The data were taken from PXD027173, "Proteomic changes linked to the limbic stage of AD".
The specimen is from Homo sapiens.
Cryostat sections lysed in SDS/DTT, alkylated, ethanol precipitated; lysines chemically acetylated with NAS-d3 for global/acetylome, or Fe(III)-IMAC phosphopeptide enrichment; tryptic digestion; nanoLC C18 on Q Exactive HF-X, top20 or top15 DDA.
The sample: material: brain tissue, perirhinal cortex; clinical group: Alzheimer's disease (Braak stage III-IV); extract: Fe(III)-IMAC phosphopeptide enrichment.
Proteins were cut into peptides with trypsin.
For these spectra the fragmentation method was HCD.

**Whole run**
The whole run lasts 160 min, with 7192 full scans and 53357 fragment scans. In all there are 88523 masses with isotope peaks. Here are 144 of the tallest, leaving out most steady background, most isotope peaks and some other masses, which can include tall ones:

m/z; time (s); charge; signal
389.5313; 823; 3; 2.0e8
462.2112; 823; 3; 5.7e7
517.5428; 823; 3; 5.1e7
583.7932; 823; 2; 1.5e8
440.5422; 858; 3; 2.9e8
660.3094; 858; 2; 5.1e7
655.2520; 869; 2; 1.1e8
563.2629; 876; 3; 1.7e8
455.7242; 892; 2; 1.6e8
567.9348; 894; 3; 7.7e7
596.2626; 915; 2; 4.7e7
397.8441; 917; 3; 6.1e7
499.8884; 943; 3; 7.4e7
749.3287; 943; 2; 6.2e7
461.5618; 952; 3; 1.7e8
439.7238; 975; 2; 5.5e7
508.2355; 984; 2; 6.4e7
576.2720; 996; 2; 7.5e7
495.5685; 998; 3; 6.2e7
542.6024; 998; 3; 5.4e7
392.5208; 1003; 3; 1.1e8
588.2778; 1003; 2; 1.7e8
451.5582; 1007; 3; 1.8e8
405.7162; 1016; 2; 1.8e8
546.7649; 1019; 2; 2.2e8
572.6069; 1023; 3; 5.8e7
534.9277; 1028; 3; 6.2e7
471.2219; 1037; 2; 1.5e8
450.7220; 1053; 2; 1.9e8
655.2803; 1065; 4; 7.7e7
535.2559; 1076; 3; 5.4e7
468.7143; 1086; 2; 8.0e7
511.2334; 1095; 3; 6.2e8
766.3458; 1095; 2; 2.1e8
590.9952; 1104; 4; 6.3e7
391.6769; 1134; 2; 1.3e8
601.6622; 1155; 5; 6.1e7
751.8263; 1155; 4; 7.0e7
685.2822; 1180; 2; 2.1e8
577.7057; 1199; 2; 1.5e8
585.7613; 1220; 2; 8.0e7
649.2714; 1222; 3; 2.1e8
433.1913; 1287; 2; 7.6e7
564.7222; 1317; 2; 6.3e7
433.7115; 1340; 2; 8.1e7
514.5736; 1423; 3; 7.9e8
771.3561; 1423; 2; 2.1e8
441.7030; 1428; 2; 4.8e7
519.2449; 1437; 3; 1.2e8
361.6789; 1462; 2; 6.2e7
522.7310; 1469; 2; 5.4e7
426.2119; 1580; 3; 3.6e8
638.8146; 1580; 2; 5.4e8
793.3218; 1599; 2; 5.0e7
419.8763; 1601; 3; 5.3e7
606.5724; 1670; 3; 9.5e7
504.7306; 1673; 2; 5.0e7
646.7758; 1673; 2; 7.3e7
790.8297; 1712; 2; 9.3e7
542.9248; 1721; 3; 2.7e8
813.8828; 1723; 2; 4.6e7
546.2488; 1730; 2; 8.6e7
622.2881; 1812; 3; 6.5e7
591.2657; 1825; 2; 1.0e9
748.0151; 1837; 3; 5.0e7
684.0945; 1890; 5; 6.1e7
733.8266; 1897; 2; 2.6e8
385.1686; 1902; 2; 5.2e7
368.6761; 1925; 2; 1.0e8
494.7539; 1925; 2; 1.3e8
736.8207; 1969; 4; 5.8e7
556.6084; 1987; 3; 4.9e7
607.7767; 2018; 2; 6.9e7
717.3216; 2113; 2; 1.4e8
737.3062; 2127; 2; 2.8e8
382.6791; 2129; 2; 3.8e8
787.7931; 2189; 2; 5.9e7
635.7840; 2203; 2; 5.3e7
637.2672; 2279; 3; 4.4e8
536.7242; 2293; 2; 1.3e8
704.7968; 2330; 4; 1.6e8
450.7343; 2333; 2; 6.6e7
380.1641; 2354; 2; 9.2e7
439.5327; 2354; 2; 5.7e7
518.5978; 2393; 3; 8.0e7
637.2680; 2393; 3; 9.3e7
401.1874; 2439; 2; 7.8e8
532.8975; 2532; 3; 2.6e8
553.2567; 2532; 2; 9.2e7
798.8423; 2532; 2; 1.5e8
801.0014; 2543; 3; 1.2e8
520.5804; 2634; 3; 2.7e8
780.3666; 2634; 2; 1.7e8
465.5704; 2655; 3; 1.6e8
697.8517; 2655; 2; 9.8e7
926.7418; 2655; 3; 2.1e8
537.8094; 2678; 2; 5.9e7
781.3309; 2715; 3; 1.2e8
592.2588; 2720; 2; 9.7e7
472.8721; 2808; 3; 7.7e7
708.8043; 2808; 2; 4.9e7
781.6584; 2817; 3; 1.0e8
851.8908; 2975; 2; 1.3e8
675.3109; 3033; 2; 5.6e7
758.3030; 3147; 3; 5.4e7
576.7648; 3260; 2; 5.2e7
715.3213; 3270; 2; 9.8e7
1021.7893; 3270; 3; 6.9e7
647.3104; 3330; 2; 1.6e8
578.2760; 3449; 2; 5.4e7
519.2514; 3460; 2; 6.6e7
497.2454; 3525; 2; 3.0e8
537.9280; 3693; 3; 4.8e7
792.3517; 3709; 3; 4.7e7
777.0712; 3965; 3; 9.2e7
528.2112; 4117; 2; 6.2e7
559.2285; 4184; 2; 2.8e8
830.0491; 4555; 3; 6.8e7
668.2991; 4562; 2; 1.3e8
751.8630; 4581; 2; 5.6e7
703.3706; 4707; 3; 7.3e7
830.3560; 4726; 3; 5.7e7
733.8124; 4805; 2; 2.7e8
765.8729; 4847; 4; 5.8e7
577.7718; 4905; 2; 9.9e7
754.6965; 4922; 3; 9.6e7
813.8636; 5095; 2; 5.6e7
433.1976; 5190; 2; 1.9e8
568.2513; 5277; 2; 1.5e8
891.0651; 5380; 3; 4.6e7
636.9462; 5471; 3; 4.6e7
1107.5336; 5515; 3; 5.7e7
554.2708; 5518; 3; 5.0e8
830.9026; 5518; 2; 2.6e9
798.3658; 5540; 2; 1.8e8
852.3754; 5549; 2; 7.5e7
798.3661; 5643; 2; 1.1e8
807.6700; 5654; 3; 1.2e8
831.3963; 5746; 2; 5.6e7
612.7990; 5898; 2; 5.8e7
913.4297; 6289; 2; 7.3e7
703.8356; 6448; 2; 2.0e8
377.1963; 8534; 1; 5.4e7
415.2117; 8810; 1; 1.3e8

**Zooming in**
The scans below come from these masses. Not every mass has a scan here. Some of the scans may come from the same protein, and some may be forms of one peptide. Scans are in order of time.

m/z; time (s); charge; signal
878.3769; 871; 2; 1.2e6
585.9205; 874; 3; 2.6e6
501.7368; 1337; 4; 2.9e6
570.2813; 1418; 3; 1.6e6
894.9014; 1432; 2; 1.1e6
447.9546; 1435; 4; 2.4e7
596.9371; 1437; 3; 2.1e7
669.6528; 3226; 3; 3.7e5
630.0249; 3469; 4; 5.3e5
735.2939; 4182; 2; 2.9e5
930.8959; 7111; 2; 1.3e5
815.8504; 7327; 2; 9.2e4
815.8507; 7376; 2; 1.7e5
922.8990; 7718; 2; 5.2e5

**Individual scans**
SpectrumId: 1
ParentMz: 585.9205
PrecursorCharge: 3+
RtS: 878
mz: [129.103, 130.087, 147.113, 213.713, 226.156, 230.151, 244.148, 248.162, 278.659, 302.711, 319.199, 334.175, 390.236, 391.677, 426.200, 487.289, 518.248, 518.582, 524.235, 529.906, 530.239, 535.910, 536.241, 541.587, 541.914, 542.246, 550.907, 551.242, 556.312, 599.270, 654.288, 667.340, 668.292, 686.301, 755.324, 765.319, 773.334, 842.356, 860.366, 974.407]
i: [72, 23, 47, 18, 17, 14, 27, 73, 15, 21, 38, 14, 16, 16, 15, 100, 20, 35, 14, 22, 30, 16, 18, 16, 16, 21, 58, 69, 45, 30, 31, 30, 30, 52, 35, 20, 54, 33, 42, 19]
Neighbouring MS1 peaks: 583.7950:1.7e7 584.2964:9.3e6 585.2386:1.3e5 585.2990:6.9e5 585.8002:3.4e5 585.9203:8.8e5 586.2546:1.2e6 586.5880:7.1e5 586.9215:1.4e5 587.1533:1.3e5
First choice: KPEEDSSSNQS[+79.9663]PAATK - 99%
From: Reticulon-1 (RTN1, Q16799)
Ion assignments: [(147.113, "y1"), (248.162, "y2"), (319.199, "y3"), (390.236, "y4"), (487.289, "y5"), (244.148, "y5²⁺"), (654.288, "y6"), (391.677, "y7²⁺"), (226.156, "b2"), (599.270, "b5"), (686.301, "b6"), (773.334, "b7"), (860.366, "b8"), (974.407, "b9"), (129.103, "y1-H2O"), (130.087, "y1-NH3"), (230.151, "y2-H2O"), (556.312, "y6-H3PO4"), (278.659, "y6-H3PO4²⁺"), (765.319, "y7-NH3"), (668.292, "b6-H2O"), (755.324, "b7-H2O"), (842.356, "b8-H2O")]

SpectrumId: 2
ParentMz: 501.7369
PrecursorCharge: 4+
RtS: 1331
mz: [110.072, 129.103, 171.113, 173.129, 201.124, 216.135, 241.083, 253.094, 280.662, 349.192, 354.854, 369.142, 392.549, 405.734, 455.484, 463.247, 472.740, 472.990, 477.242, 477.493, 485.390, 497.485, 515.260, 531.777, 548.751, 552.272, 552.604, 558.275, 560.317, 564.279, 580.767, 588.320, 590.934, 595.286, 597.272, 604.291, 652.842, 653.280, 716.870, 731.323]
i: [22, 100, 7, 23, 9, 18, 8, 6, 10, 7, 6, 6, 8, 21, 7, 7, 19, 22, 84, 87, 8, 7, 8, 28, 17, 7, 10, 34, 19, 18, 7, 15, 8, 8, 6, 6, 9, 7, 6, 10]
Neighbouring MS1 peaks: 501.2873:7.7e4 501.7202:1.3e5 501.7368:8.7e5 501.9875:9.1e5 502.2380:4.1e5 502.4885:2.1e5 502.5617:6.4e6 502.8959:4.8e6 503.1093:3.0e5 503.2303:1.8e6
First choice: SKEEQELHDIHSTRS[+79.9663]K - 40%; alternatively SKEEQELHDIHS[+79.9663]TRSK - 40%; alternatively SKEEQELHDIHST[+79.9663]RSK - 20%
Localization is not certain.
From: Neuronal membrane glycoprotein M6-a (GPM6A, P51674)
Ion assignments for the leading candidate: [(580.767, "y9²⁺"), (216.135, "b2"), (731.323, "b6"), (548.751, "b9²⁺"), (564.279, "b14³⁺"), (129.103, "y1-H2O"), (560.317, "y5-H3PO4"), (280.662, "y5-H3PO4²⁺"), (349.192, "y6-H3PO4²⁺"), (405.734, "y7-H3PO4²⁺"), (463.247, "y8-H3PO4²⁺"), (531.777, "y9-H3PO4²⁺"), (588.320, "y10-H3PO4²⁺"), (652.842, "y11-H3PO4²⁺"), (716.870, "y12-H3PO4²⁺"), (477.242, "prec-H3PO4⁴⁺"), (497.485, "prec-NH3⁴⁺"), (253.094, "internal-HD"), (110.072, "imm H"), (477.493, "prec-H3PO4⁴⁺ iso1")]

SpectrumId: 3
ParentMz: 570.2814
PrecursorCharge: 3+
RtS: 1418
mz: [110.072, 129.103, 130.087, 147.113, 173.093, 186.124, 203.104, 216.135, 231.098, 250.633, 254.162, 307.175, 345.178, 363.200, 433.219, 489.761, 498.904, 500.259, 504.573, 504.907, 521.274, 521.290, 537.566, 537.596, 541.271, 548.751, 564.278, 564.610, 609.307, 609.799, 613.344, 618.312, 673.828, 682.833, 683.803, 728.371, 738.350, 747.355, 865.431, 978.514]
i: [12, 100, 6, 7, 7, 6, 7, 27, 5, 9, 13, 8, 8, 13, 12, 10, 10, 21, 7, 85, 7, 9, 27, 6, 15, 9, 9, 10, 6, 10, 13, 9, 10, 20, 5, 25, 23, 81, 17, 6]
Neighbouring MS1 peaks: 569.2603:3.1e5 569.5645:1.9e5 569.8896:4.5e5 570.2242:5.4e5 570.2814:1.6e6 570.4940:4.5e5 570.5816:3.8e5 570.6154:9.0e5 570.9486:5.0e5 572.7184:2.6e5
First choice: SKEEQELHDIHSTR - 99%
From: Neuronal membrane glycoprotein M6-a (GPM6A, P51674)
Ion assignments: [(363.200, "y3"), (500.259, "y4"), (250.633, "y4²⁺"), (613.344, "y5"), (307.175, "y5²⁺"), (728.371, "y6"), (865.431, "y7"), (433.219, "y7²⁺"), (978.514, "y8"), (489.761, "y8²⁺"), (618.312, "y10²⁺"), (682.833, "y11²⁺"), (747.355, "y12²⁺"), (541.271, "y13³⁺"), (216.135, "b2"), (345.178, "b3"), (173.093, "b3²⁺"), (548.751, "b9²⁺"), (673.828, "b11²⁺"), (609.307, "y10-H2O²⁺"), (609.799, "y10-NH3²⁺"), (738.350, "y12-H2O²⁺"), (564.278, "prec-H2O³⁺"), (564.610, "prec-NH3³⁺"), (110.072, "imm H")]

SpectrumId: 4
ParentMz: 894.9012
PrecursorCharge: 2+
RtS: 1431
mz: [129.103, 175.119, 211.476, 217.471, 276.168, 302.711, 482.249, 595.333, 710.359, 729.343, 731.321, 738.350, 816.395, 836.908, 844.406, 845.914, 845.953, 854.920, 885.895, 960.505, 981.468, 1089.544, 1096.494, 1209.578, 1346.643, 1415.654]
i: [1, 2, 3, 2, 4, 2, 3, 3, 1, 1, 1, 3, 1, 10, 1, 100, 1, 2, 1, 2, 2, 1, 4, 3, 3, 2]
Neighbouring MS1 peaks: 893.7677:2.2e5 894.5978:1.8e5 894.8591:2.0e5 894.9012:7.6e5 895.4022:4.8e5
First choice: SKEEQELHDIHS[+79.9663]TR - 95%
From: Neuronal membrane glycoprotein M6-a (GPM6A, P51674)
Ion assignments: [(175.119, "y1"), (276.168, "y2"), (731.321, "b6"), (844.406, "b7"), (981.468, "b8"), (1096.494, "b9"), (1209.578, "b10"), (1346.643, "b11"), (482.249, "y4-H3PO4"), (595.333, "y5-H3PO4"), (710.359, "y6-H3PO4"), (960.505, "y8-H3PO4"), (1089.544, "y9-H3PO4"), (738.350, "y12-H3PO4²⁺"), (1415.654, "b12-H3PO4"), (845.914, "prec-H3PO4²⁺"), (885.895, "prec-H2O²⁺")]

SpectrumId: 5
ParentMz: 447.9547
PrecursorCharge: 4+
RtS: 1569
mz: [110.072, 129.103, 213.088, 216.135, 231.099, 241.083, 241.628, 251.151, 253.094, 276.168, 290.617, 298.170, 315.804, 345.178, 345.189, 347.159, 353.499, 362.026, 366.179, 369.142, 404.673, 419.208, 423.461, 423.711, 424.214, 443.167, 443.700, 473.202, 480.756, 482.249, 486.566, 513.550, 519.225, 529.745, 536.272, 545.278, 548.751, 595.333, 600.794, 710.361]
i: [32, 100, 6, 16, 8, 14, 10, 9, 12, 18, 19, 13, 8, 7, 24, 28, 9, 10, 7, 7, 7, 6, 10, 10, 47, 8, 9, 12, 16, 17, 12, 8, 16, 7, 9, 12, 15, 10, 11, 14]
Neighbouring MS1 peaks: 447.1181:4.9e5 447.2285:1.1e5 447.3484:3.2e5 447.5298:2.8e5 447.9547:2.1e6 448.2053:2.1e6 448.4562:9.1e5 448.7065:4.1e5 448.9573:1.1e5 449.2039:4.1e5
Against scan 3, the neutral mass is about 79.97 Da heavier. Recurring here: scan 3's b2, b3 and b9²⁺. Shifted by that mass, divided by the ion's charge: scan 3's y3 to 443.167, y4²⁺ to 290.617, y5²⁺ to 347.159, y7²⁺ to 473.202, y8²⁺ to 529.745.
First choice: SKEEQELHDIHS[+79.9663]TR - 95%
From: Neuronal membrane glycoprotein M6-a (GPM6A, P51674)
Ion assignments: [(276.168, "y2"), (443.167, "y3"), (290.617, "y4²⁺"), (347.159, "y5²⁺"), (404.673, "y6²⁺"), (473.202, "y7²⁺"), (315.804, "y7³⁺"), (529.745, "y8²⁺"), (353.499, "y8³⁺"), (216.135, "b2"), (345.178, "b3"), (548.751, "b9²⁺"), (345.189, "y3-H3PO4"), (482.249, "y4-H3PO4"), (241.628, "y4-H3PO4²⁺"), (595.333, "y5-H3PO4"), (298.170, "y5-H3PO4²⁺"), (710.361, "y6-H3PO4"), (424.214, "y7-H3PO4²⁺"), (480.756, "y8-H3PO4²⁺"), (545.278, "y9-H3PO4²⁺"), (423.461, "prec-H3PO4⁴⁺"), (443.700, "prec-NH3⁴⁺"), (251.151, "internal-LH"), (253.094, "internal-HD"), (366.179, "internal-LHD"), (110.072, "imm H"), (423.711, "prec-H3PO4⁴⁺ iso1")]

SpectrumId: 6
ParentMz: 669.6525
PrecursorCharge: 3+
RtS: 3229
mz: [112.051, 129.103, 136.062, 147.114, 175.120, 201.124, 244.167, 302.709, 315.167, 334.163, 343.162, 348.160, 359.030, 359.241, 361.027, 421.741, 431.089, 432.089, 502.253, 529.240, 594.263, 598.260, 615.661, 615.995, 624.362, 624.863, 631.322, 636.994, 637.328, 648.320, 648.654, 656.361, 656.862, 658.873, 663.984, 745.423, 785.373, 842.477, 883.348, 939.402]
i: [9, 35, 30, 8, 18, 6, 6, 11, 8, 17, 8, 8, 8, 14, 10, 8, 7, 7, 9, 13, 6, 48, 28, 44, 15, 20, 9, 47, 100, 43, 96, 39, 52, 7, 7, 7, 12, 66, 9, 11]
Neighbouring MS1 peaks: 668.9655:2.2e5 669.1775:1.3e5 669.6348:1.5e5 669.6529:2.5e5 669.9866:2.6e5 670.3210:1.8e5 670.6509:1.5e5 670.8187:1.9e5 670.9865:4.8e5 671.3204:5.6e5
First choice: REQDS[+79.9663]PPM[+15.9949]KPSALDAIR - 99%
From: Reticulon-1 (RTN1, Q16799)
Ion assignments: [(175.120, "y1"), (359.241, "y3"), (745.423, "y7"), (842.477, "y8"), (421.741, "y8²⁺"), (656.361, "y12²⁺"), (529.240, "b4"), (624.362, "y12-CH4SO²⁺"), (598.260, "b5-H3PO4"), (348.160, "b6-H3PO4²⁺"), (939.402, "b8-H3PO4"), (636.994, "prec-H3PO4³⁺"), (648.320, "prec-CH4SO³⁺"), (663.984, "prec-NH3³⁺"), (624.863, "y12-CH4SO²⁺ iso1"), (637.328, "prec-H3PO4³⁺ iso1"), (648.654, "prec-CH4SO³⁺ iso1"), (656.862, "y12²⁺ iso1")]

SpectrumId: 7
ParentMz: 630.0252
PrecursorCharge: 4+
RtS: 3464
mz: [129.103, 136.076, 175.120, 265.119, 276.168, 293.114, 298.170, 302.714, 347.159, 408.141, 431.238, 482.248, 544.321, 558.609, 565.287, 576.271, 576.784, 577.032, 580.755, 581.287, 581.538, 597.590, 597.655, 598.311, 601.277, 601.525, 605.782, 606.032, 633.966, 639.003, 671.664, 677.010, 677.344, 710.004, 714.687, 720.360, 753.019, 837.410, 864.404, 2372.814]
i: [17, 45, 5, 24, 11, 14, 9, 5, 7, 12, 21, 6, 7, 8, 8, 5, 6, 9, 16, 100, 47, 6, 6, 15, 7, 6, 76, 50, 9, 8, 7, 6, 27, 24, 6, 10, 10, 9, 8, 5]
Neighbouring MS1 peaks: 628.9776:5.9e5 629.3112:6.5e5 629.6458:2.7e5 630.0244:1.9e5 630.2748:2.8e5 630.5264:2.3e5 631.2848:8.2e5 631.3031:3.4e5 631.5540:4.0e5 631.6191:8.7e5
First choice: YEDIKS[+79.9663]KEEQELHDIHS[+79.9663]TR - 85%
From: Neuronal membrane glycoprotein M6-a (GPM6A, P51674)
Ion assignments: [(175.120, "y1"), (276.168, "y2"), (347.159, "y5²⁺"), (293.114, "b2"), (408.141, "b3"), (482.248, "y4-H3PO4"), (298.170, "y5-H3PO4²⁺"), (265.119, "a2"), (136.076, "imm Y")]

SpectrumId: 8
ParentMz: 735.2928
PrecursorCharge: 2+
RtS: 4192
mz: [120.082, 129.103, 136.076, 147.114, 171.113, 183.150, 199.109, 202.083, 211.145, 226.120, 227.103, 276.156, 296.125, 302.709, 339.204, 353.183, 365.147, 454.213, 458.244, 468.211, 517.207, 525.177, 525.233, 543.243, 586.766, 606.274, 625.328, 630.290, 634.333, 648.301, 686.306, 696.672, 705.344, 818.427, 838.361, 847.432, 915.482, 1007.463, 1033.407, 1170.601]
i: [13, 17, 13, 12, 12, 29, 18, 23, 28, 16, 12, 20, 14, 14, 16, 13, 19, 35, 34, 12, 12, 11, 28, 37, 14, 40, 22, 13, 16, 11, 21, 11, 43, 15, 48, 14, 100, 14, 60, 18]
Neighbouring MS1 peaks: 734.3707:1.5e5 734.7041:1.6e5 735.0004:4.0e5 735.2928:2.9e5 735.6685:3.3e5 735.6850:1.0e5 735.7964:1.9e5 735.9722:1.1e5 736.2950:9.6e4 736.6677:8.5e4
First choice: LPQPPEGQC[+57.0215]YS[+79.9663]N - 90%
From: Ubiquitin-conjugating enzyme E2 variant 1 (UBE2V1, Q13404)
Ion assignments: [(211.145, "b2"), (339.204, "b3"), (847.432, "b8"), (1007.463, "b9"), (202.083, "y2-H3PO4"), (365.147, "y3-H3PO4"), (525.177, "y4-H3PO4"), (1033.407, "y9-H3PO4"), (183.150, "a2"), (686.306, "prec-H3PO4²⁺"), (136.076, "imm Y")]

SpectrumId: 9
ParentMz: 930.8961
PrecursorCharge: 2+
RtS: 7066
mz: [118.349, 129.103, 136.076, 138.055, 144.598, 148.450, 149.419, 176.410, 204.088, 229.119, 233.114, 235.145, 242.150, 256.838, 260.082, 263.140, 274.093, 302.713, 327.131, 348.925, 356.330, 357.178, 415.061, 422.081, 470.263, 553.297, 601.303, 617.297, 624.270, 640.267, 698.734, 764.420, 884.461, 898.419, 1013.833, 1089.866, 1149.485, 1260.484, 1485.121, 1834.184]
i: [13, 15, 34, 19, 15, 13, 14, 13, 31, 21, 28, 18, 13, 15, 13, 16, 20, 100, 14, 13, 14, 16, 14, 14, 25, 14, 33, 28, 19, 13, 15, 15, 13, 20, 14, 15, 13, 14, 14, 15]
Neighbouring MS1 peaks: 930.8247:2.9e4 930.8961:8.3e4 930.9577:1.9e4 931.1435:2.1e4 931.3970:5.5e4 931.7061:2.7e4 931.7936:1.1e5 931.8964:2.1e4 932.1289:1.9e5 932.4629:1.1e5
First choice: ILDQMPATPSS[+79.9663]PM[+15.9949]YVD - 35%; alternatively ILDQMPAT[+79.9663]PSSPM[+15.9949]YVD - 35%; alternatively ILDQMPATPS[+79.9663]SPM[+15.9949]YVD - 10%
Localization is not certain.
From: Dual specificity mitogen-activated protein kinase kinase 4 (MAP2K4, P45985)
Ion assignments for the leading candidate: [(233.114, "y2"), (640.267, "y5"), (1260.484, "y11"), (470.263, "b4"), (601.303, "b5"), (136.076, "imm Y")]

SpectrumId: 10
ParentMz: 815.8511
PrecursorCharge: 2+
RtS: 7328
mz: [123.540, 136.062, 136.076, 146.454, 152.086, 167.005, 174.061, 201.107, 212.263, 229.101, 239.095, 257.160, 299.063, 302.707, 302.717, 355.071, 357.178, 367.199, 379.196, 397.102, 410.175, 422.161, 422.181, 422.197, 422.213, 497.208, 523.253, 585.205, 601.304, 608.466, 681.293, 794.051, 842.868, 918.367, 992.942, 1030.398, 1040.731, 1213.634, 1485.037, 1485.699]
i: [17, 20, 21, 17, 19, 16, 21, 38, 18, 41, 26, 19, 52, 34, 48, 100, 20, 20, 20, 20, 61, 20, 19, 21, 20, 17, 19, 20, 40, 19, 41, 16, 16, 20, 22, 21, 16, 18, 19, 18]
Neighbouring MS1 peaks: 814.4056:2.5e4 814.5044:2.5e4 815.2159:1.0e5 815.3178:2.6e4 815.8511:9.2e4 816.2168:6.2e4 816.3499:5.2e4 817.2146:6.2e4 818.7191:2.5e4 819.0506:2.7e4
First choice: ILDQMPAT[+79.9663]PSSPMY - 80%
From: Dual specificity mitogen-activated protein kinase kinase 4 (MAP2K4, P45985), if the peptide is right
Ion assignments: [(410.175, "y3"), (497.208, "y4"), (681.293, "y6"), (1030.398, "y9"), (601.304, "b5"), (136.076, "imm Y")]

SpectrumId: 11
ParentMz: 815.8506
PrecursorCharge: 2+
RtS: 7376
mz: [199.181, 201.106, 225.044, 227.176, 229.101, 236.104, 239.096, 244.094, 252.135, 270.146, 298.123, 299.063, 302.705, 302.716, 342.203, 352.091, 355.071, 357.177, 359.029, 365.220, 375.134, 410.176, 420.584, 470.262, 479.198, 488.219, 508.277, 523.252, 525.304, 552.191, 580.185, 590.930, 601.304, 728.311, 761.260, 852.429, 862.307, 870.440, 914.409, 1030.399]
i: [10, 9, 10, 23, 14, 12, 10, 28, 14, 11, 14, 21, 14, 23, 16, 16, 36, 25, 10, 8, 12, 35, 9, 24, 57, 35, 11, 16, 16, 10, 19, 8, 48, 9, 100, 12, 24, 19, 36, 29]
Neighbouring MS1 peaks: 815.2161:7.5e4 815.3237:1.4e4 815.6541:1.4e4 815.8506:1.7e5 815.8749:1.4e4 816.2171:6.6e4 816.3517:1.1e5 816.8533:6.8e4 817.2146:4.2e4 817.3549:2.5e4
First choice: ILDQMPATPSS[+79.9663]PMY - 95%
From: Dual specificity mitogen-activated protein kinase kinase 4 (MAP2K4, P45985)
Ion assignments: [(410.176, "y3"), (761.260, "y6"), (862.307, "y7"), (1030.399, "y9"), (227.176, "b2"), (342.203, "b3"), (470.262, "b4"), (601.304, "b5"), (870.440, "b8"), (479.198, "y4-H3PO4"), (852.429, "b8-H2O"), (199.181, "a2"), (201.106, "internal-MP-CO"), (229.101, "internal-MP"), (244.094, "internal-DQ"), (252.135, "internal-PAT-H2O"), (270.146, "internal-PAT"), (352.091, "internal-PSS[+79.9663]"), (357.177, "internal-LDQ"), (375.134, "internal-DQM"), (488.219, "internal-LDQM"), (580.185, "internal-PSS[+79.9663]PM")]

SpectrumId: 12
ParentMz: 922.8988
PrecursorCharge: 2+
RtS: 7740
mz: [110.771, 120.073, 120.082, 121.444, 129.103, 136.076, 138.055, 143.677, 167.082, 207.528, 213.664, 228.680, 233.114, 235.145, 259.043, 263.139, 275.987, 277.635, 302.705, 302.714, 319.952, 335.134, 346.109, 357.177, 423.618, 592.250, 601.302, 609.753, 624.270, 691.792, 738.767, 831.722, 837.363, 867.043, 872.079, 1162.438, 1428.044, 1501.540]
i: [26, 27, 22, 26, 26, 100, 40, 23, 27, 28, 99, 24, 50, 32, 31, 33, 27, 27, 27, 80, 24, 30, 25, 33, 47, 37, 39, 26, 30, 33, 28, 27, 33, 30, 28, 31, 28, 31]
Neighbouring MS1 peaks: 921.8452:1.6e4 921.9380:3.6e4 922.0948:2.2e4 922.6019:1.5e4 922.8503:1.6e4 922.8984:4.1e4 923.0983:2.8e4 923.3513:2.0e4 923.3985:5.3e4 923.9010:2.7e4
First choice: ILDQMPAT[+79.9663]PSSPMYVD - 35%; alternatively ILDQMPATPSS[+79.9663]PMYVD - 10%; alternatively ILDQMPATPS[+79.9663]SPMYVD - 10%
Localization is not certain.
From: Dual specificity mitogen-activated protein kinase kinase 4 (MAP2K4, P45985), if the peptide is right
Ion assignments for the leading candidate: [(233.114, "y2"), (624.270, "y5"), (601.302, "b5"), (136.076, "imm Y")]

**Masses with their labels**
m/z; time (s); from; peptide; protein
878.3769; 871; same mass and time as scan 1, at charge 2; KPEEDSSSNQS[+79.9663]PAATK; RTN1
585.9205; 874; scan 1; KPEEDSSSNQS[+79.9663]PAATK; RTN1
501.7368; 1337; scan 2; SKEEQELHDIHSTRS[+79.9663]K (site uncertain); GPM6A
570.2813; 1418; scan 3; SKEEQELHDIHSTR; GPM6A
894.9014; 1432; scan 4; SKEEQELHDIHS[+79.9663]TR; GPM6A
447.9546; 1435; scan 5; SKEEQELHDIHS[+79.9663]TR; GPM6A
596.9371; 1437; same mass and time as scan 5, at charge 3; SKEEQELHDIHS[+79.9663]TR; GPM6A
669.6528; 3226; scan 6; REQDS[+79.9663]PPM[+15.9949]KPSALDAIR; RTN1
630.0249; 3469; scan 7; YEDIKS[+79.9663]KEEQELHDIHS[+79.9663]TR; GPM6A
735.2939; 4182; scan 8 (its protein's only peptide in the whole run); LPQPPEGQC[+57.0215]YS[+79.9663]N; UBE2V1 (rests on one peptide)
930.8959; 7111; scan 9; ILDQMPATPSS[+79.9663]PM[+15.9949]YVD (site uncertain); MAP2K4
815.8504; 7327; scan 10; ILDQMPAT[+79.9663]PSSPMY (uncertain); MAP2K4, if the peptide is right
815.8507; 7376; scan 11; ILDQMPATPSS[+79.9663]PMY; MAP2K4
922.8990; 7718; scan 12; ILDQMPAT[+79.9663]PSSPMYVD (only a guess); MAP2K4, if the peptide is right

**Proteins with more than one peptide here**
- Scans 1 and 6: 2 peptides of Reticulon-1 (RTN1, Q16799). These scans cover residues 483-499 and 553-568 of its 776 residues.
- Scans 2, 3, 4, 5 and 7: 3 peptides of Neuronal membrane glycoprotein M6-a (GPM6A, P51674). These scans cover residues 251-271 of its 278 residues.
- Scans 9 and 11: 2 peptides of Dual specificity mitogen-activated protein kinase kinase 4 (MAP2K4, P45985). These scans cover residues 384-399 of its 399 residues. Scans 10 and 12 may belong here too.